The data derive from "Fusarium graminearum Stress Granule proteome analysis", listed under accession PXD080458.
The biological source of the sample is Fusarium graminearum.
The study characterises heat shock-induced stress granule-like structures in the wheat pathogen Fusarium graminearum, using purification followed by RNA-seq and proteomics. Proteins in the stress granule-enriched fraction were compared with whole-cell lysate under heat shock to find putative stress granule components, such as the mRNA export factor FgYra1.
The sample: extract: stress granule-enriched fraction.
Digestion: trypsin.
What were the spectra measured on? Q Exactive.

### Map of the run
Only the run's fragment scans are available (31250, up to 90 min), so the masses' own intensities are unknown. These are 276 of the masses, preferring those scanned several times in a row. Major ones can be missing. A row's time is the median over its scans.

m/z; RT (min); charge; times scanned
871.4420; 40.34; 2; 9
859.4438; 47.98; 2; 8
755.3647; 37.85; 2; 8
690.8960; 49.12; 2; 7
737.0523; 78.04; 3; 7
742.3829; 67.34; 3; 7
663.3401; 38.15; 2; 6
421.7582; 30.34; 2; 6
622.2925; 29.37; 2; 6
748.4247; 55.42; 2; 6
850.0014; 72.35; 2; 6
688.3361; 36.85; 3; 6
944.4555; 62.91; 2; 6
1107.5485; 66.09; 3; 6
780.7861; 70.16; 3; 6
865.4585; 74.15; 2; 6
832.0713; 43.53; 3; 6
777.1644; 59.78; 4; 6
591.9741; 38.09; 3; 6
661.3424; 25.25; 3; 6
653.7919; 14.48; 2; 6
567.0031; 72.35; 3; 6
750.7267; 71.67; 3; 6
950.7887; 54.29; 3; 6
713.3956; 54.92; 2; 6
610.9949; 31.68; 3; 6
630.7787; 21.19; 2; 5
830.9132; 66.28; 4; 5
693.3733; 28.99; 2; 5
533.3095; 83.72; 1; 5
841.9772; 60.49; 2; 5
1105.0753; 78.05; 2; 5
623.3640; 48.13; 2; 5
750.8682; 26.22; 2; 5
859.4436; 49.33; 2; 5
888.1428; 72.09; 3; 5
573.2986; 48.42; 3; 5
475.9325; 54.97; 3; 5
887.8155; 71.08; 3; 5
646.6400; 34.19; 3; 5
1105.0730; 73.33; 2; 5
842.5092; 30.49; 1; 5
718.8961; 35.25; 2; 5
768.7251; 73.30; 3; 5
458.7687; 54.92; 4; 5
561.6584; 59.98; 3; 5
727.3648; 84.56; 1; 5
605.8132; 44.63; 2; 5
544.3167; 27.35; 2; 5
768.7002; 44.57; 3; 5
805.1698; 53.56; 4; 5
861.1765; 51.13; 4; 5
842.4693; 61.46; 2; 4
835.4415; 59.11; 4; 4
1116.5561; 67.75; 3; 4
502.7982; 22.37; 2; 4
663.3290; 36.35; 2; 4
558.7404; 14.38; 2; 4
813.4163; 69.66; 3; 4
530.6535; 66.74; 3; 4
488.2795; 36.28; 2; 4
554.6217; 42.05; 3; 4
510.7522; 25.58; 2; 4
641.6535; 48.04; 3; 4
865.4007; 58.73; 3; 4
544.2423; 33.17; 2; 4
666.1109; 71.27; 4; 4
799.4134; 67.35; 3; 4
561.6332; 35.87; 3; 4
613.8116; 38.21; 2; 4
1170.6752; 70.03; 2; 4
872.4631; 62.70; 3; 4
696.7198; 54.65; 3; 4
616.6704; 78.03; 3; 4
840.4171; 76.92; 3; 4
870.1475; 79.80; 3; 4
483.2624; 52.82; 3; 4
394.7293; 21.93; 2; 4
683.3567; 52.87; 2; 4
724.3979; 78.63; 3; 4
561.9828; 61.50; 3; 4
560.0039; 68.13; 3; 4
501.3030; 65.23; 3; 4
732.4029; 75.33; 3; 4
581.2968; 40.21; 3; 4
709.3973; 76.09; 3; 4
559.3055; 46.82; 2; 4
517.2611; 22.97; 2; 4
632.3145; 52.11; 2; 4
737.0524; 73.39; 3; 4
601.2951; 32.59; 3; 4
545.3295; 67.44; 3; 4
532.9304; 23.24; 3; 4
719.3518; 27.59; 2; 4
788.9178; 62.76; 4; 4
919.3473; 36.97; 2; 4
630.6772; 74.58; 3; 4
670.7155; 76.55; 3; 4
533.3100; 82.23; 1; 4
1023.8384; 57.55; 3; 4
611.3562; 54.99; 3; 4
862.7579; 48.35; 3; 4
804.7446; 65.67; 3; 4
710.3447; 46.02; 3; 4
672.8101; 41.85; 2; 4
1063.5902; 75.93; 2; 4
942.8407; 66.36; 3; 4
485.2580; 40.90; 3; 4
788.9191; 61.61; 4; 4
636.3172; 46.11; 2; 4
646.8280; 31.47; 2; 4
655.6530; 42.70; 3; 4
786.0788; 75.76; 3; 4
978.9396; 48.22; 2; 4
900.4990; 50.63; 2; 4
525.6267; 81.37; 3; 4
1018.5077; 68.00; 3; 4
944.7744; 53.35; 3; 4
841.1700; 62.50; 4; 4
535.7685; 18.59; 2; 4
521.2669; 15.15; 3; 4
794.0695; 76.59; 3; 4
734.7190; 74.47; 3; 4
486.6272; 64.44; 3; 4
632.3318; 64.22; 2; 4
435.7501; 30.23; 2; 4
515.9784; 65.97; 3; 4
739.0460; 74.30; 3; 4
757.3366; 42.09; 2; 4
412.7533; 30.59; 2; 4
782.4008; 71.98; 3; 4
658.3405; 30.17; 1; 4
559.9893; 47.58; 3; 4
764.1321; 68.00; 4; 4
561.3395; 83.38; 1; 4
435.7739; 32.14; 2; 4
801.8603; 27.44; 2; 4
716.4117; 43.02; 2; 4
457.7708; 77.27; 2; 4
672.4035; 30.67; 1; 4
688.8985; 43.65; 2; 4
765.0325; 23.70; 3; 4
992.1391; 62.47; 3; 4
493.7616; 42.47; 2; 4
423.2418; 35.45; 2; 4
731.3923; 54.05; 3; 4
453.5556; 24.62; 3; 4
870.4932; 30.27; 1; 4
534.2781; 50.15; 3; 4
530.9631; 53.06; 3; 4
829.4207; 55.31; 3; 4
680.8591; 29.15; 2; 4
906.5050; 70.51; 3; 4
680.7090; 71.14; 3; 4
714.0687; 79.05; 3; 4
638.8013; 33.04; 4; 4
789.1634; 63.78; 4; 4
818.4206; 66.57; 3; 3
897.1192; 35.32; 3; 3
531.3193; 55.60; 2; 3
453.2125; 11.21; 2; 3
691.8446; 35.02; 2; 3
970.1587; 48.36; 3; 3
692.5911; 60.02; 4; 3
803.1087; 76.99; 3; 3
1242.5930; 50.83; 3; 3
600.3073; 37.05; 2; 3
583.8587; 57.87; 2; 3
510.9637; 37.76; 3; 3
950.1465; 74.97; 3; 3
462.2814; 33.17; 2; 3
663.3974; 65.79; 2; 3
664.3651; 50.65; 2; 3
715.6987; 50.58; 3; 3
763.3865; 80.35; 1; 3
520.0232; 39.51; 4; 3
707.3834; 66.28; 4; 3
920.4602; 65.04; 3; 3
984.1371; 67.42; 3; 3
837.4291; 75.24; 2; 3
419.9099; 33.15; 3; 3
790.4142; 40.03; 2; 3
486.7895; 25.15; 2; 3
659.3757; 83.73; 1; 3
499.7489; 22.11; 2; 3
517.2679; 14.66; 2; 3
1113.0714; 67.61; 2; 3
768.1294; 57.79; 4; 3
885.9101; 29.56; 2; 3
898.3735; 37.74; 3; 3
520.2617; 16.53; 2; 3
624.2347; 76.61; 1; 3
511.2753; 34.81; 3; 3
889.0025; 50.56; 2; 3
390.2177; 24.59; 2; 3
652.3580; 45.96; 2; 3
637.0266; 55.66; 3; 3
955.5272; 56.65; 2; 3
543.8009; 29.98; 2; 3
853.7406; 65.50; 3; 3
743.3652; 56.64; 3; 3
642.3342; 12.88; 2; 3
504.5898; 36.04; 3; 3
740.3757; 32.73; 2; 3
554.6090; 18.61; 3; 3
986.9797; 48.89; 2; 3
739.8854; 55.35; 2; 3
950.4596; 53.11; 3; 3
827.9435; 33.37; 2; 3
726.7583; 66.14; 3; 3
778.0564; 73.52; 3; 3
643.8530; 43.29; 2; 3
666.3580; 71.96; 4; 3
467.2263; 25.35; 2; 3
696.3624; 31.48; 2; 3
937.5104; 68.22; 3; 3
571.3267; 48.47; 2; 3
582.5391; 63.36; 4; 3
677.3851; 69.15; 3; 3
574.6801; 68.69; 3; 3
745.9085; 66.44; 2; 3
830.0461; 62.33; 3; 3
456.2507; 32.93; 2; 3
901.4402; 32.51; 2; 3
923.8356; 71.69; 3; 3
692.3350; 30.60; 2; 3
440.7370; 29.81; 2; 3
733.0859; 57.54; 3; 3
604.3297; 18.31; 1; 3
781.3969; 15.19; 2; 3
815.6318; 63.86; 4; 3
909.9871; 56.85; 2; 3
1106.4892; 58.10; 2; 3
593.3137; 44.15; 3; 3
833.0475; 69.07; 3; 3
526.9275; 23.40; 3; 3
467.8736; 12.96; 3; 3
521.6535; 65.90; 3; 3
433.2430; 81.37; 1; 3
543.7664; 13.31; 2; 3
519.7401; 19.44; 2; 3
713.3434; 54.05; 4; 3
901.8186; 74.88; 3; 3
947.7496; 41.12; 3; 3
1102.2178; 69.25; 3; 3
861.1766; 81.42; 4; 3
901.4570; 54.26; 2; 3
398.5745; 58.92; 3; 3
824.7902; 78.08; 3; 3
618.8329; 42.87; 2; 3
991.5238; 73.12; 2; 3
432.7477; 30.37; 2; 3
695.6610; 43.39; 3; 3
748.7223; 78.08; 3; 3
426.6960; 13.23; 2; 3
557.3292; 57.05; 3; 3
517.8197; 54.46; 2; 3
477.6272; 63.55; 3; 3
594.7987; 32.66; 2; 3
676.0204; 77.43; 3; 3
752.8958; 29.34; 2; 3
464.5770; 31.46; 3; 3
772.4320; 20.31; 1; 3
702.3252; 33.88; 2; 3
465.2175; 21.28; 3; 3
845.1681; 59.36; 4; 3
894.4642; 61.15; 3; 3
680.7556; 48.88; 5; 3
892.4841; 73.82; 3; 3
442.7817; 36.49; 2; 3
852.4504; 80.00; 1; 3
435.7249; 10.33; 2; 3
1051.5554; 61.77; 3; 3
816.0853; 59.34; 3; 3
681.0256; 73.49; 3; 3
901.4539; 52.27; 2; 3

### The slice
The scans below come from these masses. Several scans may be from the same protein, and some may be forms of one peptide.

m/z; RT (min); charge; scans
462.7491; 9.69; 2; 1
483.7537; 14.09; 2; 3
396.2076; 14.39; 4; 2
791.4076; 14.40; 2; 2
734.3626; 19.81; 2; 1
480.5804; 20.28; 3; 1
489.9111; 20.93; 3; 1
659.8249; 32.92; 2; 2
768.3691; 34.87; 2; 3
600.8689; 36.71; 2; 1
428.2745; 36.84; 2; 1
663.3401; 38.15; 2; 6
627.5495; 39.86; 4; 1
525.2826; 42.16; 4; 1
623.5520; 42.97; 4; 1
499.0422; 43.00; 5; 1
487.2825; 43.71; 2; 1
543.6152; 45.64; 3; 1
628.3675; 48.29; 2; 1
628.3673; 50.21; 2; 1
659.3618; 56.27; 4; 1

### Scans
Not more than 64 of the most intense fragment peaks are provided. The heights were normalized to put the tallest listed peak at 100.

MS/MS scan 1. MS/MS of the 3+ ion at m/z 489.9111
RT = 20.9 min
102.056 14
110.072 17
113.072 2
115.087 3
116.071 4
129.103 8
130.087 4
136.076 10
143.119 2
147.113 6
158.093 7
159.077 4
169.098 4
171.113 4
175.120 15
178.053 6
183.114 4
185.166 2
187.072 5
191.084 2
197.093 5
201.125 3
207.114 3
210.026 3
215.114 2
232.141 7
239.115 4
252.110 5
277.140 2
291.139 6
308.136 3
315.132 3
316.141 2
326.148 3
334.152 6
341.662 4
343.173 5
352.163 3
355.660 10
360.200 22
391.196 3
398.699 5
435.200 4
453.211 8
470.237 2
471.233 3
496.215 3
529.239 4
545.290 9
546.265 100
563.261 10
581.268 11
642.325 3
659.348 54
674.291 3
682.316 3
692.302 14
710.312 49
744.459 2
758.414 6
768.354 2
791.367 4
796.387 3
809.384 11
Candidates, best first:
* (+42.01)-ATHTQEVLGEQGR, probable
Source protein: 40S ribosomal protein S3 (FUG_LOCUS465452, A0A2H3HTA7, Gibberella zeae)
Ion assignments: immonium E at 102.06 | immonium H at 110.07 | internal LG-CO at 143.12 | y1-NH3 at 158.09 | internal GE-CO at 159.08 | internal LG at 171.11 | y1 at 175.12 | internal GE at 187.07 | b2-H2O at 197.09 | y2-NH3 at 215.11 | y2 at 232.14 | internal TH at 239.12 | b5++ at 291.14 | internal GEQ at 315.13 | b3-H2O at 334.15 | y3-NH3 at 343.17 | b3 at 352.16 | b6++ at 355.66 | y3 at 360.20 | b4-H2O at 435.20 | b4 at 453.21 | y4-H2O at 471.23 | internal HTQE at 496.22 | y5-NH3 at 529.24 | y5 at 546.27 | b5-H2O at 563.26 | b5 at 581.27 | y6-NH3 at 642.33 | y6 at 659.35 | a6 at 682.32 | b6-H2O at 692.30 | b6 at 710.31 | y7 at 758.41 | b7-H2O at 791.37 | b7 at 809.38

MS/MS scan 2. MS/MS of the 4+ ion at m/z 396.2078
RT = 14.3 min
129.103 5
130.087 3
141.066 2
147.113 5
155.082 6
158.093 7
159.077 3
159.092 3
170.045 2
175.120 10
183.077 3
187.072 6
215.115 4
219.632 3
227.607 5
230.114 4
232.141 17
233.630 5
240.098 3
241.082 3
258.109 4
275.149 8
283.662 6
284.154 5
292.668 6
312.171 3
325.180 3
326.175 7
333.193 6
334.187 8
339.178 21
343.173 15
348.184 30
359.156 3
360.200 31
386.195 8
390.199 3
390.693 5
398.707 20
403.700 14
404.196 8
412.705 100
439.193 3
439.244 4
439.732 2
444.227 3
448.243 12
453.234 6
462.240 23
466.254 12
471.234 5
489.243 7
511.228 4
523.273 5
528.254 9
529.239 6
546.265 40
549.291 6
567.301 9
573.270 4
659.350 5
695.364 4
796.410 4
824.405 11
Compared with scan 1, the neutral mass is about 114.09 Da heavier. The peaks in common include scan 1's y1, y2, y3, y5 and y6. Shifted by that mass, divided by the ion's charge: scan 1's b3 to 466.25 (b4 here), b4 to 567.30 (b5 here), b5 to 695.36 (b6 here), b5++ to 348.18 (b6++ here), b6 to 824.41 (b7 here).
Candidates, best first:
* RATHTQEVLGEQGR, secure
Source protein: 40S ribosomal protein S3 (FUG_LOCUS465452, A0A2H3HTA7, Gibberella zeae)
Ion assignments: y1-NH3 at 158.09 | internal GE-CO at 159.08 | y1 at 175.12 | internal GE at 187.07 | y2-NH3 at 215.12 | internal TQ at 230.11 | y2 at 232.14 | b4++ at 233.63 | internal QE-H2O at 240.10 | internal QE at 258.11 | b5-H2O++ at 275.15 | b5++ at 284.15 | b3-NH3 at 312.17 | b6-H2O++ at 339.18 | y3-NH3 at 343.17 | b6++ at 348.18 | internal TQE at 359.16 | y3 at 360.20 | b7-H2O++ at 403.70 | b7-NH3++ at 404.20 | b7++ at 412.71 | b4-H2O at 448.24 | b8-H2O++ at 453.23 | b8++ at 462.24 | b4 at 466.25 | y4-H2O at 471.23 | y4 at 489.24 | y5-H2O at 528.25 | y5-NH3 at 529.24 | y5 at 546.27 | b5-H2O at 549.29 | b5 at 567.30 | y6 at 659.35 | b6 at 695.36 | a7 at 796.41 | b7 at 824.41

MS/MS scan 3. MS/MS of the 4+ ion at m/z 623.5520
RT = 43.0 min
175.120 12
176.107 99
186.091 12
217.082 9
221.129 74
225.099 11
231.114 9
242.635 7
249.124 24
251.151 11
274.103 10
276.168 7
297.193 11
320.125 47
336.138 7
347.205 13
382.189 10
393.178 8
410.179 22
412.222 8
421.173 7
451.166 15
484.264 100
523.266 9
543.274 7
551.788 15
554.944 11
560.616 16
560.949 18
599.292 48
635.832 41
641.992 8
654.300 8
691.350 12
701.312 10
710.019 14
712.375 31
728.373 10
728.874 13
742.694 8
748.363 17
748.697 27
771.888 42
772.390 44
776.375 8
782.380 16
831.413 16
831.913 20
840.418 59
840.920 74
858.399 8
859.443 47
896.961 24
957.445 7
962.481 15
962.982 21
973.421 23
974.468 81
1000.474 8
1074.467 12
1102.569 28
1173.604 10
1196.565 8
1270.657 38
Candidates, best first:
* FTDGFMIHSGQPAKDFIDHATR, secure
Source protein: 40S ribosomal protein S3 (FUG_LOCUS465452, A0A2H3HTA7, Gibberella zeae)
Ion assignments: y1 at 175.12 | internal TD at 217.08 | a2 at 221.13 | internal HS at 225.10 | b2-H2O at 231.11 | y4++ at 242.64 | b2 at 249.12 | internal IH at 251.15 | internal TDG at 274.10 | y2 at 276.17 | internal PAK at 297.19 | internal DGF at 320.13 | internal GFM at 336.14 | y3 at 347.21 | internal MIH at 382.19 | a4 at 393.18 | internal HSGQ at 410.18 | internal PAKD at 412.22 | b4 at 421.17 | internal DGFM at 451.17 | y4 at 484.26 | y9-NH3++ at 543.27 | y9++ at 551.79 | y15+++ at 560.62 | y15+++ isotope at 560.95 | y5 at 599.29 | y11++ at 635.83 | y17+++ at 641.99 | y12-NH3++ at 691.35 | y19+++ at 710.02 | y6 at 712.38 | y13++ at 728.37 | y13++ isotope at 728.87 | y20+++ at 748.36 | y20+++ isotope at 748.70 | y14++ at 771.89 | y14++ isotope at 772.39 | y15-H2O++ at 831.41 | y15-NH3++ at 831.91 | y15++ at 840.42 | y15++ isotope at 840.92 | y7 at 859.44 | y16++ at 896.96 | y8-NH3 at 957.45 | y17++ at 962.48 | y17++ isotope at 962.98 | y8 at 974.47 | y9 at 1102.57 | y10 at 1173.60 | y11 at 1270.66

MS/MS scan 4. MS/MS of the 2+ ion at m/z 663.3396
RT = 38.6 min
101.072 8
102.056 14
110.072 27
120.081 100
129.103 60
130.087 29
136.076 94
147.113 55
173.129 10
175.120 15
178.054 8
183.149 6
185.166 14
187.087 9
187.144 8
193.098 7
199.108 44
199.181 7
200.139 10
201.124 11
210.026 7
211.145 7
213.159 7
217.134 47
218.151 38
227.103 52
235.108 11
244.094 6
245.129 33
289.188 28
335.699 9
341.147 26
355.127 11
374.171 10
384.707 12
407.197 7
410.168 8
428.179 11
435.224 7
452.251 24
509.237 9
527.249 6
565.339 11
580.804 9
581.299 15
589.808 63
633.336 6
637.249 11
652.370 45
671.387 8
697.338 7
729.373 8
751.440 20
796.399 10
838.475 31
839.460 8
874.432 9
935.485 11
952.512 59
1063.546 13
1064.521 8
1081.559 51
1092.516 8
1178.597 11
Candidates, best first:
* FPENSVSLYAAK, secure
Source protein: 40S ribosomal protein S3 (FUG_LOCUS465452, A0A2H3HTA7, Gibberella zeae)
Ion assignments: immonium E at 102.06 | immonium F at 120.08 | y1-H2O at 129.10 | y1-NH3 at 130.09 | immonium Y at 136.08 | y1 at 147.11 | internal PE-CO at 199.11 | y2-H2O at 200.14 | y2-NH3 at 201.12 | a2 at 217.13 | y2 at 218.15 | internal PE at 227.10 | internal YA at 235.11 | internal EN at 244.09 | b2 at 245.13 | y3 at 289.19 | internal PEN at 341.15 | b3 at 374.17 | internal PENS at 428.18 | y4-NH3 at 435.22 | y4 at 452.25 | internal PENSV at 527.25 | y5 at 565.34 | y11-H2O++ at 580.80 | y11-NH3++ at 581.30 | y11++ at 589.81 | y6 at 652.37 | y7 at 751.44 | y8 at 838.48 | b8 at 874.43 | y9-NH3 at 935.49 | y9 at 952.51 | y10-H2O at 1063.55 | y10-NH3 at 1064.52 | y10 at 1081.56 | y11 at 1178.60

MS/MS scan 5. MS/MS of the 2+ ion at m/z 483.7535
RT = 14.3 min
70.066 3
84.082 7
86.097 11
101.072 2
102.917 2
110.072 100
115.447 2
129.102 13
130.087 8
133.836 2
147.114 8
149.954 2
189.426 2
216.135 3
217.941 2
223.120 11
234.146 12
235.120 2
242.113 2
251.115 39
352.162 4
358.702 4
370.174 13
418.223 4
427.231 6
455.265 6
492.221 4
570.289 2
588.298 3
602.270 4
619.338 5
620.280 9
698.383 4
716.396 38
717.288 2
Candidates, best first:
* (+42.01)-AHPGSQISK, secure
Source protein: 40S ribosomal protein S3 (FUG_LOCUS465452, A0A2H3HTA7, Gibberella zeae)
Ion assignments: immonium P at 70.07 | immonium K-NH3 at 84.08 | immonium L/I at 86.10 | immonium Q at 101.07 | immonium H at 110.07 | y1-H2O at 129.10 | y1-NH3 at 130.09 | y1 at 147.11 | y2-H2O at 216.14 | a2 at 223.12 | y2 at 234.15 | internal HP at 235.12 | internal PGS at 242.11 | b2 at 251.12 | y7++ at 358.70 | internal PGSQ at 370.17 | y8-H2O++ at 418.22 | y8++ at 427.23 | b5 at 492.22 | internal PGSQIS at 570.29 | b6-H2O at 602.27 | y6 at 619.34 | b6 at 620.28 | y7-H2O at 698.38 | y7 at 716.40

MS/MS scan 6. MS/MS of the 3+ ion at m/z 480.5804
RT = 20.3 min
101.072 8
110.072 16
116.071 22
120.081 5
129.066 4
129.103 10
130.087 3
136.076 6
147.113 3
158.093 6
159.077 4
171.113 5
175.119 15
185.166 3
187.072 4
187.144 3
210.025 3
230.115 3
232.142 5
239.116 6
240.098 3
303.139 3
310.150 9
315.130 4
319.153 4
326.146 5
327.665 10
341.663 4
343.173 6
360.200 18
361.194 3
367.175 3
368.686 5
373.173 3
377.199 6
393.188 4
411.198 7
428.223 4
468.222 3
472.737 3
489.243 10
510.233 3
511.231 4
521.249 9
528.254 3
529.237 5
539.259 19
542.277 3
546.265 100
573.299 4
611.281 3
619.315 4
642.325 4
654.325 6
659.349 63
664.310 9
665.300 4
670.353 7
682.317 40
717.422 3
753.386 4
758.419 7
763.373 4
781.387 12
Against scan 1, this peptide measures about 27.99 Da lighter. Recurring here: scan 1's y1, y2, y3, y5, y6 and y7. Moved by the same mass, divided by the ion's charge: scan 1's b6 to 682.32, b6++ to 341.66, b7 to 781.39.
Candidates, best first:
* ATHTQE(+14.02)VLGEQGR, probable
Source protein: 40S ribosomal protein S3 (FUG_LOCUS465452, A0A2H3HTA7, Gibberella zeae)
Ion assignments: immonium Q at 101.07 | immonium H at 110.07 | y1-NH3 at 158.09 | internal GE-CO at 159.08 | internal LG at 171.11 | y1 at 175.12 | internal GE at 187.07 | internal TQ at 230.12 | y2 at 232.14 | internal TH at 239.12 | b3 at 310.15 | internal GEQ at 315.13 | b6++ at 341.66 | y3-NH3 at 343.17 | y3 at 360.20 | internal HTQ at 367.18 | internal TQE(+14.02) at 373.17 | b4-H2O at 393.19 | b4 at 411.20 | internal THTQ at 468.22 | y4 at 489.24 | internal HTQE(+14.02) at 510.23 | b5-H2O at 521.25 | y5-H2O at 528.25 | y5-NH3 at 529.24 | b5 at 539.26 | y5 at 546.27 | y6-NH3 at 642.33 | a6 at 654.33 | y6 at 659.35 | b6-H2O at 664.31 | b6 at 682.32 | y7 at 758.42 | b7-H2O at 763.37 | b7 at 781.39

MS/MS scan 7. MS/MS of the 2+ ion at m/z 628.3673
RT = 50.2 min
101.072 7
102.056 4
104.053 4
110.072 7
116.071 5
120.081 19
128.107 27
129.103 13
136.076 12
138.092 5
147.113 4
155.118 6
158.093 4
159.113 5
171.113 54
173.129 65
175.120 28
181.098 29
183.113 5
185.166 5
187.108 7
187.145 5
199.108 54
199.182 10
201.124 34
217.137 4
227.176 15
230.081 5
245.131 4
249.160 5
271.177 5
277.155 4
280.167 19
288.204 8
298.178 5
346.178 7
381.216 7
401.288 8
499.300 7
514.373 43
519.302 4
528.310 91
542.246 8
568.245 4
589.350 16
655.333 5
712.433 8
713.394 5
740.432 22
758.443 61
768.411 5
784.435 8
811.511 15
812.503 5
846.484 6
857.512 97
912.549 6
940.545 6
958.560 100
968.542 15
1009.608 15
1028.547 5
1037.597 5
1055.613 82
Candidates, best first:
* VTPTVT(+27.99)DIIIR, probable
Source protein: 40S ribosomal protein S3 (FUG_LOCUS465452, A0A2H3HTA7, Gibberella zeae)
Ion assignments: y1-NH3 at 158.09 | internal TP-CO at 171.11 | a2 at 173.13 | y1 at 175.12 | internal TP-H2O at 181.10 | b2-H2O at 183.11 | internal TP at 199.11 | internal II-CO at 199.18 | b2 at 201.12 | internal II at 227.18 | y2-NH3 at 271.18 | b3-H2O at 280.17 | y2 at 288.20 | b3 at 298.18 | b4-H2O at 381.22 | y3 at 401.29 | y4 at 514.37 | y9-H2O++ at 519.30 | y9++ at 528.31 | internal PTVT(+27.99)D at 542.25 | internal PTVT(+27.99)DI at 655.33 | y6-H2O at 740.43 | y6 at 758.44 | y7 at 857.51 | y8-H2O at 940.55 | y8 at 958.56 | b9 at 968.54 | y9-H2O at 1037.60 | y9 at 1055.61

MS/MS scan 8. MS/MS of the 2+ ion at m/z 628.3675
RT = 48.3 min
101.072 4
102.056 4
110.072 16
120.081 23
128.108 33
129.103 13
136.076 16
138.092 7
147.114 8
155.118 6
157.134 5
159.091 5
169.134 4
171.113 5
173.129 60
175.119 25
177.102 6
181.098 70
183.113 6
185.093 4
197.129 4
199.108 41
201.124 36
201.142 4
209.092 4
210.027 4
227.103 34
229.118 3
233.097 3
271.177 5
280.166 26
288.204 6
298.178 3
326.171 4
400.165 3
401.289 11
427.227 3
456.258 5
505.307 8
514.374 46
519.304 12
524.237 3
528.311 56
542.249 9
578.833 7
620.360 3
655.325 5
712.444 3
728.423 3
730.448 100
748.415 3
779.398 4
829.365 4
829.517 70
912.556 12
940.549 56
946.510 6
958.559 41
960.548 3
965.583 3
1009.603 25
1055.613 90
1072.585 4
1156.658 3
The same precursor as scan 7, but 2 min earlier. A modification may sit on another residue here, which would move the fragments between the two sites. The peaks in common include that scan's b3, y1, y2, y3, y4, y8, y9 and y9++.
Candidates, best first:
* VTPT(+27.99)VTDIIIR, probable
Source protein: 40S ribosomal protein S3 (FUG_LOCUS465452, A0A2H3HTA7, Gibberella zeae)
Ion assignments: internal TP-CO at 171.11 | a2 at 173.13 | y1 at 175.12 | internal TP-H2O at 181.10 | b2-H2O at 183.11 | internal TP at 199.11 | b2 at 201.12 | internal PT(+27.99)-H2O at 209.09 | internal PT(+27.99) at 227.10 | internal T(+27.99)V at 229.12 | y2-NH3 at 271.18 | b3-H2O at 280.17 | y2 at 288.20 | b3 at 298.18 | internal PT(+27.99)V at 326.17 | y3 at 401.29 | y4 at 514.37 | y9-H2O++ at 519.30 | y9++ at 528.31 | internal PT(+27.99)VTD at 542.25 | y10++ at 578.83 | y6-H2O at 712.44 | y6 at 730.45 | y7 at 829.52 | y8-H2O at 940.55 | y8 at 958.56 | y9 at 1055.61 | y10 at 1156.66

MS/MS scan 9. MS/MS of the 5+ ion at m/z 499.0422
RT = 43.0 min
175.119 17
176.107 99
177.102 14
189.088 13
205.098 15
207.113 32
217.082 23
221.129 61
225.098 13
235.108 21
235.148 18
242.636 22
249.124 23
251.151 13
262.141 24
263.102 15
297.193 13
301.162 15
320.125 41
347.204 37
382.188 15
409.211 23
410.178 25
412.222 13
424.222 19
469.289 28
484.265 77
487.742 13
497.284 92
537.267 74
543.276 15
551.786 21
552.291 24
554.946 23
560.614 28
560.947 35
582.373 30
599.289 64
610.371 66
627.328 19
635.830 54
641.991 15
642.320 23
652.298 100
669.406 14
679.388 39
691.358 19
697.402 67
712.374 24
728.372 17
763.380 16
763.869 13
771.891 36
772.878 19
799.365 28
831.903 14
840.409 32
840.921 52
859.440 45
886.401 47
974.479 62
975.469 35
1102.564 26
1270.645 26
The same neutral mass as scan 3, in a different charge state and at about the same time. Recurring here: scan 3's y9++, y11, y11++, y13++, y14++, y15++, y15+++ and y17+++.
Candidates, best first:
* FTDGFMIHSGQPAKDFIDHATR, secure
Source protein: 40S ribosomal protein S3 (FUG_LOCUS465452, A0A2H3HTA7, Gibberella zeae)
Ion assignments: y1 at 175.12 | a2 at 221.13 | y4++ at 242.64 | b2 at 249.12 | internal PAK at 297.19 | internal DGF at 320.13 | y3 at 347.20 | internal MIH at 382.19 | internal HSGQ at 410.18 | internal PAKD at 412.22 | y11+++ at 424.22 | y4 at 484.27 | y8++ at 487.74 | y9-NH3++ at 543.28 | y9++ at 551.79 | y9++ isotope at 552.29 | y15+++ at 560.61 | y15+++ isotope at 560.95 | y5 at 599.29 | y11-NH3++ at 627.33 | y11++ at 635.83 | y17+++ at 641.99 | y17+++ isotope at 642.32 | y12-NH3++ at 691.36 | y6 at 712.37 | y13++ at 728.37 | y14-NH3++ at 763.38 | y14++ at 771.89 | y15-NH3++ at 831.90 | y15++ at 840.41 | y7 at 859.44 | y8 at 974.48 | y9 at 1102.56 | y11 at 1270.65

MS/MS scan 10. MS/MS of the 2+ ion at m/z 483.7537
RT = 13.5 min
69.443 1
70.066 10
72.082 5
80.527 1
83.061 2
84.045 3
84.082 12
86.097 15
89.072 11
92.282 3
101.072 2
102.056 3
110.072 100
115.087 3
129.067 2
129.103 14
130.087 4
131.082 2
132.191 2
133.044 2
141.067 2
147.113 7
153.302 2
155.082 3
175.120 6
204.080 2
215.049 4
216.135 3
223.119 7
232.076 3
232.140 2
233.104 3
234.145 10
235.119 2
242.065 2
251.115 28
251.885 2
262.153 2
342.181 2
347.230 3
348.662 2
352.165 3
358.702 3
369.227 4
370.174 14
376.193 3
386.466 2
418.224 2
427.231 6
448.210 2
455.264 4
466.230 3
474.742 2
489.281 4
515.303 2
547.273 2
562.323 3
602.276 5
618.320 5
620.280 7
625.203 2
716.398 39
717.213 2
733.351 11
Same precursor as scan 5. The peaks in common include scan 5's b2, b6, y1, y2, y7, y7++ and y8++.
Candidates, best first:
* (+42.01)-AHPGSQISK, secure
Source protein: 40S ribosomal protein S3 (FUG_LOCUS465452, A0A2H3HTA7, Gibberella zeae)
Ion assignments: immonium P at 70.07 | immonium Q-NH3 at 84.05 | immonium K-NH3 at 84.08 | immonium L/I at 86.10 | immonium Q at 101.07 | immonium H at 110.07 | y1-H2O at 129.10 | y1-NH3 at 130.09 | y1 at 147.11 | internal PG at 155.08 | y2-H2O at 216.14 | a2 at 223.12 | b2-H2O at 233.10 | y2 at 234.15 | internal HP at 235.12 | b2 at 251.12 | y3 at 347.23 | y7++ at 358.70 | internal PGSQ at 370.17 | y8-H2O++ at 418.22 | y8++ at 427.23 | y5 at 562.32 | b6 at 620.28 | y7 at 716.40
Looks chimeric with: AC(+57.02)DELNSR, 2+, precursor 482.71. Ions: y1 at 175.12 | b2 at 232.08 | y2 at 262.15 | y3 at 376.19 | y4 at 489.28 | y5 at 618.32 | y6 at 733.35

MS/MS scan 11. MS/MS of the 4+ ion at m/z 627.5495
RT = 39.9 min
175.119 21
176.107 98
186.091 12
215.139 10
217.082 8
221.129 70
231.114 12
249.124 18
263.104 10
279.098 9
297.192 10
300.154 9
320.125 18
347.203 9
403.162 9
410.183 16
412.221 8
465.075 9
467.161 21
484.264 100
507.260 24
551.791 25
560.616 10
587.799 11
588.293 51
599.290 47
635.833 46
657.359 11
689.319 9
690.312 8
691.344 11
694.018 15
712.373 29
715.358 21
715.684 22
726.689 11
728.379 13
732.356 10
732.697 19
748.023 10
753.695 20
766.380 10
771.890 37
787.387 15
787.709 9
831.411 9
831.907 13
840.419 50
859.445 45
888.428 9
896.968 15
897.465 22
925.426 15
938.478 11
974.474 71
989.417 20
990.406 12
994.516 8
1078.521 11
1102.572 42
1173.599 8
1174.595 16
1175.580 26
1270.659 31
Compared with scan 3, this peptide measures about 15.99 Da heavier. Recurring here: that scan's y10, y11, y11++, y13++, y14++, y15++, y15+++ and y16++. Moved by the same mass, divided by the ion's charge: scan 3's y19+++ to 715.36, y20+++ to 753.70.
Candidates, best first:
* FTDGFM(+15.99)IHSGQPAKDFIDHATR, secure
Source protein: 40S ribosomal protein S3 (FUG_LOCUS465452, A0A2H3HTA7, Gibberella zeae)
Ion assignments: y1 at 175.12 | internal TD at 217.08 | a2 at 221.13 | b2-H2O at 231.11 | b2 at 249.12 | internal DF at 263.10 | internal PAK at 297.19 | y5++ at 300.15 | internal DGF at 320.13 | y3 at 347.20 | b4-H2O at 403.16 | internal HSGQ at 410.18 | internal PAKD at 412.22 | internal DGFM(+15.99) at 467.16 | y4 at 484.26 | y9++ at 551.79 | y15+++ at 560.62 | y5 at 599.29 | y11++ at 635.83 | y12-NH3++ at 691.34 | y6 at 712.37 | y19+++ at 715.36 | y13++ at 728.38 | y20+++ at 753.70 | y14++ at 771.89 | y21+++ at 787.39 | y15-H2O++ at 831.41 | y15-NH3++ at 831.91 | y15++ at 840.42 | y7 at 859.45 | y16++ at 896.97 | y16++ isotope at 897.47 | y8 at 974.47 | y9 at 1102.57 | y10 at 1173.60 | y11 at 1270.66

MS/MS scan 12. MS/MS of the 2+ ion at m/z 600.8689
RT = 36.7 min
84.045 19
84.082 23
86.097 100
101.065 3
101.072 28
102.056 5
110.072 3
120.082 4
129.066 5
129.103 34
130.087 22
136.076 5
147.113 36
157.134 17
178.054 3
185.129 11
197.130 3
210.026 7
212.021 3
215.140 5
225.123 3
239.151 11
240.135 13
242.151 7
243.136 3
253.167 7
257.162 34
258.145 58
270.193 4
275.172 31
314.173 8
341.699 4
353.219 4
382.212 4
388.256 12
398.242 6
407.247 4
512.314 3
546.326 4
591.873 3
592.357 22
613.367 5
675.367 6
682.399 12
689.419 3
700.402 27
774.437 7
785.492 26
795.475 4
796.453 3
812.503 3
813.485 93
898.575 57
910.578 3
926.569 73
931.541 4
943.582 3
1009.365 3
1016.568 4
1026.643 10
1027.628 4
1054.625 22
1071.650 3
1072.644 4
Candidates, best first:
* IRELTSLIQK, secure
Source protein: 40S ribosomal protein S3 (FUG_LOCUS465452, A0A2H3HTA7, Gibberella zeae)
Ion assignments: immonium E-H2O at 84.05 | immonium K-NH3 at 84.08 | immonium L/I at 86.10 | immonium Q at 101.07 | immonium E at 102.06 | y1-H2O at 129.10 | y1-NH3 at 130.09 | y1 at 147.11 | internal LT-H2O at 197.13 | internal LT at 215.14 | internal EL-H2O at 225.12 | internal IQ at 242.15 | internal EL at 243.14 | b2-NH3 at 253.17 | y2-H2O at 257.16 | y2-NH3 at 258.15 | b2 at 270.19 | y2 at 275.17 | b6-H2O++ at 341.70 | b3-NH3 at 382.21 | y3 at 388.26 | b7-H2O++ at 398.24 | b7++ at 407.25 | b4 at 512.31 | p-H2O++ at 591.87 | p-NH3++ at 592.36 | b5 at 613.37 | b6-H2O at 682.40 | y6 at 689.42 | b6 at 700.40 | a7 at 785.49 | b7-H2O at 795.48 | b7-NH3 at 796.45 | b7 at 813.49 | a8 at 898.58 | b8 at 926.57 | y8 at 931.54 | b9 at 1054.63

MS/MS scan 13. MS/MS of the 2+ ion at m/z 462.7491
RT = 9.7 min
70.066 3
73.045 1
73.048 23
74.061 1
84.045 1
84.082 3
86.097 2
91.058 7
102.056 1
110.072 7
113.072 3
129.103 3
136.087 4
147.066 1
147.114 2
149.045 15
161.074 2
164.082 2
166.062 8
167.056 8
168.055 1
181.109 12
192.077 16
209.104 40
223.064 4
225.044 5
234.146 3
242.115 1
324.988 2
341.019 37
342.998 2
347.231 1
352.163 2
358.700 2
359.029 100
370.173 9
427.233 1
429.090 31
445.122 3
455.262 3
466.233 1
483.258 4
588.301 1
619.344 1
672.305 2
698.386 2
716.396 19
Against scan 5, the neutral mass is about 42.01 Da lighter. Recurring here: scan 5's y1, y2, y6, y7, y7++ and y8++. Shifted by that mass: that scan's b2 to 209.10.
Candidates, best first:
* AHPGSQISK, secure
Source protein: 40S ribosomal protein S3 (FUG_LOCUS465452, A0A2H3HTA7, Gibberella zeae)
Ion assignments: immonium P at 70.07 | immonium Q-NH3 at 84.05 | immonium K-NH3 at 84.08 | immonium L/I at 86.10 | immonium H at 110.07 | y1-H2O at 129.10 | y1 at 147.11 | a2 at 181.11 | b2 at 209.10 | y2 at 234.15 | internal PGS at 242.12 | y3 at 347.23 | y7++ at 358.70 | internal PGSQ at 370.17 | y8++ at 427.23 | internal PGSQI at 483.26 | y6 at 619.34 | y7-H2O at 698.39 | y7 at 716.40

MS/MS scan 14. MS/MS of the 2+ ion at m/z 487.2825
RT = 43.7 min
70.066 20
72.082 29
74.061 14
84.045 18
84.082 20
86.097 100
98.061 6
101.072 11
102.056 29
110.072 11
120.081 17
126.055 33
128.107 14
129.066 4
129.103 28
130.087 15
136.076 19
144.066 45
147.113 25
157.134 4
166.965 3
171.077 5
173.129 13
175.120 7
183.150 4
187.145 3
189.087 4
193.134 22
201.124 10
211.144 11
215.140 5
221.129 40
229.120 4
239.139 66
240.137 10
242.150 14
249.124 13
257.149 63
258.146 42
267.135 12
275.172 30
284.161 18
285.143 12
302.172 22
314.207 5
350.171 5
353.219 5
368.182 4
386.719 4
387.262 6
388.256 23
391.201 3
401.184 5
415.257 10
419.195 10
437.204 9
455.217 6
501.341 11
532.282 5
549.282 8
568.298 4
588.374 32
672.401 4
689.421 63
Compared with scan 12, the neutral mass is about 227.17 Da lighter. The peaks in common include scan 12's y1, y2, y3 and y6. Shifted by that mass: that scan's b4 to 285.14 (b2 here).
Candidates, best first:
* (+42.01)-ELTSLIQK, favoured
Source protein: 40S ribosomal protein S3 (FUG_LOCUS465452, A0A2H3HTA7, Gibberella zeae), if the peptide is right
Ion assignments: immonium T at 74.06 | immonium E-H2O at 84.05 | immonium K-NH3 at 84.08 | immonium L/I at 86.10 | immonium Q at 101.07 | immonium E at 102.06 | y1-H2O at 129.10 | y1-NH3 at 130.09 | a1 at 144.07 | y1 at 147.11 | internal TS-H2O at 171.08 | internal SL-CO at 173.13 | internal LT-CO at 187.15 | internal TS at 189.09 | internal SL at 201.12 | internal LT at 215.14 | internal IQ at 242.15 | a2 at 257.15 | y2-NH3 at 258.15 | b2-H2O at 267.14 | y2 at 275.17 | internal LTS-H2O at 284.16 | b2 at 285.14 | internal LTS at 302.17 | internal SLI at 314.21 | b3-H2O at 368.18 | y3 at 388.26 | internal LTSL at 415.26 | b4-H2O at 455.22 | y4 at 501.34 | b5-H2O at 568.30 | y5 at 588.37 | y6-NH3 at 672.40 | y6 at 689.42

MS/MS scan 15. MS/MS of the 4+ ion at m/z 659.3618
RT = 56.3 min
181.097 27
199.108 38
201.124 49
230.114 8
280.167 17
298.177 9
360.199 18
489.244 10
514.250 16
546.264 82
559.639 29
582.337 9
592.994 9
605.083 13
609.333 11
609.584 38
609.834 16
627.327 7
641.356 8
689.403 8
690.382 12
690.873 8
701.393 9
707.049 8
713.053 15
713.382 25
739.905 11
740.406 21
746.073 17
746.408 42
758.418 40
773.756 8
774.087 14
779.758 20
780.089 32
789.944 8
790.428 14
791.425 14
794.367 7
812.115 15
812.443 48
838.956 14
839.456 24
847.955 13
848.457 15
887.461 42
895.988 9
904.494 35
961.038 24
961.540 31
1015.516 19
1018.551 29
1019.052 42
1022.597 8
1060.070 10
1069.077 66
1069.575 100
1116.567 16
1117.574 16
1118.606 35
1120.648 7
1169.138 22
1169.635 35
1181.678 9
Compared with scan 2, this peptide measures about 1052.62 Da heavier. Shared peaks include scan 2's y3, y4 and y5.
Candidates, best first:
* VTPTVTDIIIRATHTQEVLGEQGR, secure
Source protein: 40S ribosomal protein S3 (FUG_LOCUS465452, A0A2H3HTA7, Gibberella zeae)
Ion assignments: internal TP-H2O at 181.10 | internal TP at 199.11 | b2 at 201.12 | internal TQ at 230.11 | b3-H2O at 280.17 | b3 at 298.18 | y3 at 360.20 | y4 at 489.24 | internal PTVTD at 514.25 | y5 at 546.26 | y22++++ at 609.33 | y19+++ at 713.05 | y19+++ isotope at 713.38 | y7-H2O at 740.41 | y20+++ at 746.07 | y20+++ isotope at 746.41 | y7 at 758.42 | y21+++ at 779.76 | y21+++ isotope at 780.09 | y22+++ at 812.12 | y15-H2O++ at 838.96 | y15-H2O++ isotope at 839.46 | y15++ at 847.96 | y15++ isotope at 848.46 | y8 at 887.46 | y16-NH3++ at 895.99 | y16++ at 904.49 | y17++ at 961.04 | y17++ isotope at 961.54 | y9 at 1015.52 | y18++ at 1018.55 | y18++ isotope at 1019.05 | y19-H2O++ at 1060.07 | y19++ at 1069.08 | y19++ isotope at 1069.58 | y10 at 1116.57 | y10 isotope at 1117.57 | y20++ at 1118.61 | y21++ at 1169.14 | y21++ isotope at 1169.64

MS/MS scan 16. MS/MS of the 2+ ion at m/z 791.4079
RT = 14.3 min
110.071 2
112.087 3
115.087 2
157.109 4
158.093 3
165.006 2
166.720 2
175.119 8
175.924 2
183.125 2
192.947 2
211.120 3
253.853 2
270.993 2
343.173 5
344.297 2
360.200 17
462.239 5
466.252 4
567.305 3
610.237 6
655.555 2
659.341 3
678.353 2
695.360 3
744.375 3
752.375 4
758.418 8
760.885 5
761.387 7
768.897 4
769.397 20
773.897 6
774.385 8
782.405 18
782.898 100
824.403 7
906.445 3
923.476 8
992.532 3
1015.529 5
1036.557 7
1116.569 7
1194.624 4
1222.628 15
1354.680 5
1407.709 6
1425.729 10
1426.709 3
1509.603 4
Same neutral mass as scan 2, at another charge and at about the same time. Recurring here: scan 2's b4, b5, b6, b7, b8++, y1, y3 and y6.
Candidates, best first:
* RATHTQEVLGEQGR, secure
Source protein: 40S ribosomal protein S3 (FUG_LOCUS465452, A0A2H3HTA7, Gibberella zeae)
Ion assignments: immonium H at 110.07 | immonium R-NH3 at 112.09 | y1-H2O at 157.11 | y1-NH3 at 158.09 | y1 at 175.12 | b2-NH3 at 211.12 | y3-NH3 at 343.17 | y3 at 360.20 | b8++ at 462.24 | b4 at 466.25 | b5 at 567.31 | y6 at 659.34 | b6 at 695.36 | y7 at 758.42 | p-H2O++ at 782.41 | p-NH3++ at 782.90 | b7 at 824.40 | b8-NH3 at 906.45 | b8 at 923.48 | y9 at 1015.53 | b9 at 1036.56 | y10 at 1116.57 | a11 at 1194.62 | b11 at 1222.63 | y12 at 1354.68 | b13 at 1407.71 | y13 at 1425.73

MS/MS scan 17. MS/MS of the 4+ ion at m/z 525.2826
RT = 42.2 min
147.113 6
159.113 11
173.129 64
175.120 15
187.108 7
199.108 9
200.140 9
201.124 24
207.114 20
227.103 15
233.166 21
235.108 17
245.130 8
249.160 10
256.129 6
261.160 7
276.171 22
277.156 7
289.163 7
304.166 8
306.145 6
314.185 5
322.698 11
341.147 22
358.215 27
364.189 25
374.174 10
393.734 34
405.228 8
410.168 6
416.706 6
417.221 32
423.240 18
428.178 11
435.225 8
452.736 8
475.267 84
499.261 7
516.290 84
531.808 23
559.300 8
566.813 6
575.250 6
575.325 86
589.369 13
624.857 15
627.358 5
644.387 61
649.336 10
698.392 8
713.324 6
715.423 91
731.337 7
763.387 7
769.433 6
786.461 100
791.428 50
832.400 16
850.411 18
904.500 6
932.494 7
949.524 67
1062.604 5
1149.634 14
Candidates, best first:
* FKFPENSVSLYAAKVQNR, secure
Source protein: 40S ribosomal protein S3 (FUG_LOCUS465452, A0A2H3HTA7, Gibberella zeae)
Ion assignments: internal SV-CO at 159.11 | internal SL-CO at 173.13 | y1 at 175.12 | internal SV at 187.11 | internal PE-CO at 199.11 | internal AK at 200.14 | internal SL at 201.12 | internal YA-CO at 207.11 | internal PE at 227.10 | internal YA at 235.11 | internal FP at 245.13 | internal LY-CO at 249.16 | b2 at 276.17 | internal LY at 277.16 | y2 at 289.16 | internal YAA at 306.15 | y5-NH3++ at 314.19 | y5++ at 322.70 | internal PEN at 341.15 | y6++ at 358.22 | internal SLY at 364.19 | internal FPE at 374.17 | y7++ at 393.73 | b3-H2O at 405.23 | b7-H2O++ at 416.71 | y3 at 417.22 | b3 at 423.24 | internal PENS at 428.18 | internal SLYA at 435.23 | y8++ at 475.27 | y4-NH3 at 499.26 | y4 at 516.29 | y9++ at 531.81 | y15+++ at 559.30 | y10-NH3++ at 566.81 | y10++ at 575.33 | y11++ at 624.86 | y5-NH3 at 627.36 | y5 at 644.39 | b5 at 649.34 | y6-NH3 at 698.39 | y6 at 715.42 | b6 at 763.39 | y7-NH3 at 769.43 | y7 at 786.46 | b7-H2O at 832.40 | b7 at 850.41 | y8-NH3 at 932.49 | y8 at 949.52 | y9 at 1062.60 | y10 at 1149.63

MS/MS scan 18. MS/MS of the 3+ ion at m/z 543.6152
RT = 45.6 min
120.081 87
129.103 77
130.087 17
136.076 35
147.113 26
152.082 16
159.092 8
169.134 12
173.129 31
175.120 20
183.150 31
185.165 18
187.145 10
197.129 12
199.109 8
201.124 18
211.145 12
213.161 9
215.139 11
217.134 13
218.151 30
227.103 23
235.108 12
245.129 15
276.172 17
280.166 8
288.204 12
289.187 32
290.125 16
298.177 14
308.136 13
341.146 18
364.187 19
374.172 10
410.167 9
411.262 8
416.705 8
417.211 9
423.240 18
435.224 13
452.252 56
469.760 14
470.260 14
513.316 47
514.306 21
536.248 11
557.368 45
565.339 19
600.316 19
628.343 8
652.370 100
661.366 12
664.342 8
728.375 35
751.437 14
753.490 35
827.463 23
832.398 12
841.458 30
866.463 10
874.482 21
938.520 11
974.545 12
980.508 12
Compared with scan 4, this peptide measures about 303.16 Da heavier. Shared peaks include that scan's y1, y2, y3, y4, y5, y6 and y7.
Candidates, best first:
* FKFPENS(+27.99)VSLYAAK, probable
Source protein: 40S ribosomal protein S3 (FUG_LOCUS465452, A0A2H3HTA7, Gibberella zeae)
Ion assignments: immonium F at 120.08 | y1-H2O at 129.10 | y1-NH3 at 130.09 | immonium Y at 136.08 | y1 at 147.11 | y2-NH3 at 201.12 | y2 at 218.15 | b2 at 276.17 | y3 at 289.19 | internal PEN at 341.15 | internal SLY at 364.19 | internal FPE at 374.17 | b3 at 423.24 | y4-NH3 at 435.22 | y4 at 452.25 | y5 at 565.34 | y6 at 652.37 | y7 at 751.44 | y8 at 866.46 | y9 at 980.51

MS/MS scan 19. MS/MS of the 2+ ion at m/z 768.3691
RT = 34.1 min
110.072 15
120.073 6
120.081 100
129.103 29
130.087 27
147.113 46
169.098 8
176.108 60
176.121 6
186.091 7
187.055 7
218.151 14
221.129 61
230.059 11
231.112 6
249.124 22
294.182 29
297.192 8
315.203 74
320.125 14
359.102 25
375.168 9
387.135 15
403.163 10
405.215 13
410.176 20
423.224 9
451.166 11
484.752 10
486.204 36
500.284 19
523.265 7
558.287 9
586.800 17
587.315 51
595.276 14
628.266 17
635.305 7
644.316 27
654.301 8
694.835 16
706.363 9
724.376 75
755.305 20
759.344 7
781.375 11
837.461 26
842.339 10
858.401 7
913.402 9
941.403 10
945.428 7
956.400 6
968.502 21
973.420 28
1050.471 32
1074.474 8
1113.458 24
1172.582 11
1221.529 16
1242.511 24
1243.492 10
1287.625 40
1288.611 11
Relative to scan 3, the neutral mass is about 955.46 Da lighter. The peaks in common include scan 3's b2. Moved by the same mass, divided by the ion's charge: scan 3's y9 to 147.11 (y1 here), y10 to 218.15 (y2 here), y11 to 315.20 (y3 here), y17++ to 484.75 (y9++ here).
Candidates, best first:
* FTDGFMIHSGQPAK, secure
Source protein: 40S ribosomal protein S3 (FUG_LOCUS465452, A0A2H3HTA7, Gibberella zeae)
Ion assignments: immonium H at 110.07 | immonium F at 120.08 | y1-H2O at 129.10 | y1-NH3 at 130.09 | y1 at 147.11 | internal PA at 169.10 | y2 at 218.15 | a2 at 221.13 | b2-H2O at 231.11 | b2 at 249.12 | y3-H2O at 297.19 | y3 at 315.20 | internal DGF at 320.13 | b4-H2O at 403.16 | internal HSGQ at 410.18 | internal DGFM at 451.17 | y9++ at 484.75 | y5 at 500.28 | y10++ at 558.29 | y11++ at 586.80 | y6 at 587.32 | y12-H2O++ at 635.31 | y12++ at 644.32 | y13++ at 694.84 | y7-H2O at 706.36 | y7 at 724.38 | y8 at 837.46 | y9 at 968.50 | y11 at 1172.58 | b11 at 1221.53 | y12 at 1287.63
Looks chimeric with: MGAEVPGDSVGDEFK, 2+, precursor 769.35. Ions: y2 at 294.18 | y3 at 423.22 | y5 at 595.28 | y7 at 781.38 | y10 at 1050.47

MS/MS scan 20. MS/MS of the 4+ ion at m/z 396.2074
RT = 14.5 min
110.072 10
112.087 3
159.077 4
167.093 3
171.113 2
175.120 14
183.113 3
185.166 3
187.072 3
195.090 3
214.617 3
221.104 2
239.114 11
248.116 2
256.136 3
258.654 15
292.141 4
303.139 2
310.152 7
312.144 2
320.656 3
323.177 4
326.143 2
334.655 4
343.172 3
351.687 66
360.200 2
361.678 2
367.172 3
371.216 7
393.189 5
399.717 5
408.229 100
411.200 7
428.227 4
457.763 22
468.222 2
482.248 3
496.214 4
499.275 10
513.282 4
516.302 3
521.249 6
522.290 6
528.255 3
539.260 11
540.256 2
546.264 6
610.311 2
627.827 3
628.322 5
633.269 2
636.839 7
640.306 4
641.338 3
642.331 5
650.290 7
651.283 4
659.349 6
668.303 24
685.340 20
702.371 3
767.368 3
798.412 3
Relative to scan 6, the neutral mass is about 142.08 Da heavier. The peaks in common include scan 6's b3, b4, b5 and y1.
Candidates, best first:
* ATHTQEVLGEQGRR, secure
Source protein: 40S ribosomal protein S3 (FUG_LOCUS465452, A0A2H3HTA7, Gibberella zeae)
Ion assignments: immonium H at 110.07 | immonium R-NH3 at 112.09 | internal GE-CO at 159.08 | internal LG at 171.11 | y1 at 175.12 | internal GE at 187.07 | internal TH-H2O at 221.10 | internal TH at 239.11 | y4++ at 258.65 | b3-H2O at 292.14 | b3 at 310.15 | y5++ at 323.18 | b6-NH3++ at 326.14 | b6++ at 334.66 | y6-NH3++ at 343.17 | y6++ at 351.69 | internal HTQ at 367.17 | y3-NH3 at 371.22 | b4-H2O at 393.19 | y7-NH3++ at 399.72 | y7++ at 408.23 | b4 at 411.20 | y8++ at 457.76 | internal THTQ at 468.22 | internal HTQE at 496.21 | y4-NH3 at 499.28 | y9-H2O++ at 513.28 | y4 at 516.30 | b5-H2O at 521.25 | y9++ at 522.29 | b5 at 539.26 | y11-H2O++ at 627.83 | y5-NH3 at 628.32 | y11++ at 636.84 | a6 at 640.31 | b6-H2O at 650.29 | b6 at 668.30 | y6-NH3 at 685.34 | y6 at 702.37 | b7 at 767.37

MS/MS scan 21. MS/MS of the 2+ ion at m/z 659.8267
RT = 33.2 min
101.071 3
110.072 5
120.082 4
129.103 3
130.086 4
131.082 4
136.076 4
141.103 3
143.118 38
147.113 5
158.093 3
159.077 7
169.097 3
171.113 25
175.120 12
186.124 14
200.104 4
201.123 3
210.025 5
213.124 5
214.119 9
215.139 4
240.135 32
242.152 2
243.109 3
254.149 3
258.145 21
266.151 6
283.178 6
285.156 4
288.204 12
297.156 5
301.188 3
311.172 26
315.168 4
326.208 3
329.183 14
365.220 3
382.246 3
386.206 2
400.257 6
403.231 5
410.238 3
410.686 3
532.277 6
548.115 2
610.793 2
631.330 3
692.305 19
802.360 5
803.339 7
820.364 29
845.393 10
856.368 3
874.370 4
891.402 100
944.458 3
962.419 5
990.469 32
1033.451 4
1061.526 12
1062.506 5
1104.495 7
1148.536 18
Candidates, best first:
* GLSAVAQC(+57.02)ES(+27.99)LR, probable
Source protein: 40S ribosomal protein S3 (FUG_LOCUS465452, A0A2H3HTA7, Gibberella zeae)
Ion assignments: immonium Q at 101.07 | internal SA-CO at 131.08 | a2 at 143.12 | y1-NH3 at 158.09 | internal SA at 159.08 | b2 at 171.11 | y1 at 175.12 | internal AQ at 200.10 | internal LS at 201.12 | b3-H2O at 240.14 | internal AVA at 242.15 | b3 at 258.15 | y2 at 288.20 | a4 at 301.19 | b4-H2O at 311.17 | b4 at 329.18 | y3-NH3 at 386.21 | y3 at 403.23 | b5-H2O at 410.24 | y6++ at 410.69 | y4 at 532.28 | y5 at 692.31 | y6-H2O at 802.36 | y6-NH3 at 803.34 | y6 at 820.36 | y7-NH3 at 874.37 | y7 at 891.40 | y8 at 990.47 | y10 at 1148.54

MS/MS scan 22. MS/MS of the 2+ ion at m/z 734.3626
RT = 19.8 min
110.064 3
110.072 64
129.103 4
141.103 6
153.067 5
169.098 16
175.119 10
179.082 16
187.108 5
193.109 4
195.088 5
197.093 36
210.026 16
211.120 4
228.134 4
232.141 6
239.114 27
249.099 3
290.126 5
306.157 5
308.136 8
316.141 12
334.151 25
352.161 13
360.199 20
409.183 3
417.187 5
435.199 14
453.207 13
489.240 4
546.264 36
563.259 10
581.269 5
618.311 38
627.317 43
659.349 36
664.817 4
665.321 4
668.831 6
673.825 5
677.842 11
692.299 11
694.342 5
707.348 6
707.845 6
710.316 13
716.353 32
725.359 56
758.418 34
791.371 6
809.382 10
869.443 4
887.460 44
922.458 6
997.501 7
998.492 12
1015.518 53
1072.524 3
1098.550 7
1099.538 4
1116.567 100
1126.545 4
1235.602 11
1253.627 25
The same neutral mass as scan 1, in a different charge state. Recurring here: scan 1's b6, b7, y1, y2, y3, y5, y6 and y7.
Candidates, best first:
* (+42.01)-ATHTQEVLGEQGR, probable
Source protein: 40S ribosomal protein S3 (FUG_LOCUS465452, A0A2H3HTA7, Gibberella zeae)
Ion assignments: immonium H at 110.07 | y1 at 175.12 | a2 at 187.11 | b2-H2O at 197.09 | internal TH-CO at 211.12 | y2 at 232.14 | internal TH at 239.11 | b3-H2O at 334.15 | b3 at 352.16 | y3 at 360.20 | b4-H2O at 435.20 | b4 at 453.21 | y4 at 489.24 | y5 at 546.26 | b5-H2O at 563.26 | b5 at 581.27 | y11-H2O++ at 618.31 | y11++ at 627.32 | y6 at 659.35 | y12-H2O++ at 668.83 | y12++ at 677.84 | b6-H2O at 692.30 | b6 at 710.32 | p-H2O++ at 725.36 | y7 at 758.42 | b7-H2O at 791.37 | b7 at 809.38 | y8-H2O at 869.44 | y8 at 887.46 | b8 at 922.46 | y9-H2O at 997.50 | y9-NH3 at 998.49 | y9 at 1015.52 | y10-H2O at 1098.55 | y10-NH3 at 1099.54 | y10 at 1116.57 | y11 at 1253.63

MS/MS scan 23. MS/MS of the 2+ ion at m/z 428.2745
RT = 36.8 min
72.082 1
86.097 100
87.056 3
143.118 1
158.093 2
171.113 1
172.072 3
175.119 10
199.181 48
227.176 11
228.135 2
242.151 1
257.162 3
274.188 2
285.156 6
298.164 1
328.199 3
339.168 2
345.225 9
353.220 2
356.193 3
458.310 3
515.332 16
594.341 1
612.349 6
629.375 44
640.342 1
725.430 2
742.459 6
Candidates, best first:
* LLNGLAVR, secure
Source protein: 40S ribosomal protein S3 (FUG_LOCUS465452, A0A2H3HTA7, Gibberella zeae)
Ion assignments: immonium V at 72.08 | immonium L/I at 86.10 | immonium N at 87.06 | internal GL-CO at 143.12 | y1-NH3 at 158.09 | internal GL at 171.11 | internal NG at 172.07 | y1 at 175.12 | a2 at 199.18 | b2 at 227.18 | internal LN at 228.14 | internal GLA at 242.15 | y2-NH3 at 257.16 | y2 at 274.19 | internal LNG at 285.16 | y3-NH3 at 328.20 | y3 at 345.23 | internal NGLA at 356.19 | y4 at 458.31 | y5 at 515.33 | y6-NH3 at 612.35 | y6 at 629.38 | y7-NH3 at 725.43 | y7 at 742.46

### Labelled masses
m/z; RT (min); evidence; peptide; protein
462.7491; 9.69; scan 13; AHPGSQISK; 40S ribosomal protein S3 (A0A2H3HTA7)
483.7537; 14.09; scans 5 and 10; (+42.01)-AHPGSQISK; 40S ribosomal protein S3 (A0A2H3HTA7)
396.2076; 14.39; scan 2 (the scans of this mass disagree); RATHTQEVLGEQGR; 40S ribosomal protein S3 (A0A2H3HTA7)
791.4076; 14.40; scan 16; RATHTQEVLGEQGR; 40S ribosomal protein S3 (A0A2H3HTA7)
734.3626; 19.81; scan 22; (+42.01)-ATHTQEVLGEQGR; 40S ribosomal protein S3 (A0A2H3HTA7)
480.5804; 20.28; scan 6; ATHTQE(+14.02)VLGEQGR; 40S ribosomal protein S3 (A0A2H3HTA7)
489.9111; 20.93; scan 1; (+42.01)-ATHTQEVLGEQGR; 40S ribosomal protein S3 (A0A2H3HTA7)
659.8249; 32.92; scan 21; GLSAVAQC(+57.02)ES(+27.99)LR; 40S ribosomal protein S3 (A0A2H3HTA7)
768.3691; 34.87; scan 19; FTDGFMIHSGQPAK; 40S ribosomal protein S3 (A0A2H3HTA7)
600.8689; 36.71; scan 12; IRELTSLIQK; 40S ribosomal protein S3 (A0A2H3HTA7)
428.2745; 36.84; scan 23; LLNGLAVR; 40S ribosomal protein S3 (A0A2H3HTA7)
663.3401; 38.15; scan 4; FPENSVSLYAAK; 40S ribosomal protein S3 (A0A2H3HTA7)
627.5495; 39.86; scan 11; FTDGFM(+15.99)IHSGQPAKDFIDHATR; 40S ribosomal protein S3 (A0A2H3HTA7)
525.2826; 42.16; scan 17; FKFPENSVSLYAAKVQNR; 40S ribosomal protein S3 (A0A2H3HTA7)
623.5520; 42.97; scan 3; FTDGFMIHSGQPAKDFIDHATR; 40S ribosomal protein S3 (A0A2H3HTA7)
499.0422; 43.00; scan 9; FTDGFMIHSGQPAKDFIDHATR; 40S ribosomal protein S3 (A0A2H3HTA7)
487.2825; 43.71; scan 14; (+42.01)-ELTSLIQK (uncertain); 40S ribosomal protein S3 (A0A2H3HTA7), if the peptide is right
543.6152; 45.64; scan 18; FKFPENS(+27.99)VSLYAAK; 40S ribosomal protein S3 (A0A2H3HTA7)
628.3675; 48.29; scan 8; VTPT(+27.99)VTDIIIR; 40S ribosomal protein S3 (A0A2H3HTA7)
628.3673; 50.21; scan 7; VTPTVT(+27.99)DIIIR; 40S ribosomal protein S3 (A0A2H3HTA7)
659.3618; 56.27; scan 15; VTPTVTDIIIRATHTQEVLGEQGR; 40S ribosomal protein S3 (A0A2H3HTA7)

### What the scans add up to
- Scans 1, 2, 3, 4, 5, 6, 7, 8, 9, 10, 11, 12, 13, 15, 16, 17, 18, 19, 20, 21, 22 and 23: 14 peptides of 40S ribosomal protein S3 (FUG_LOCUS465452, A0A2H3HTA7, Gibberella zeae). These scans cover residues 2-10, 44-78, 80-109, 112-119 and 155-176 of its 260 residues. Scan 14 may belong here too.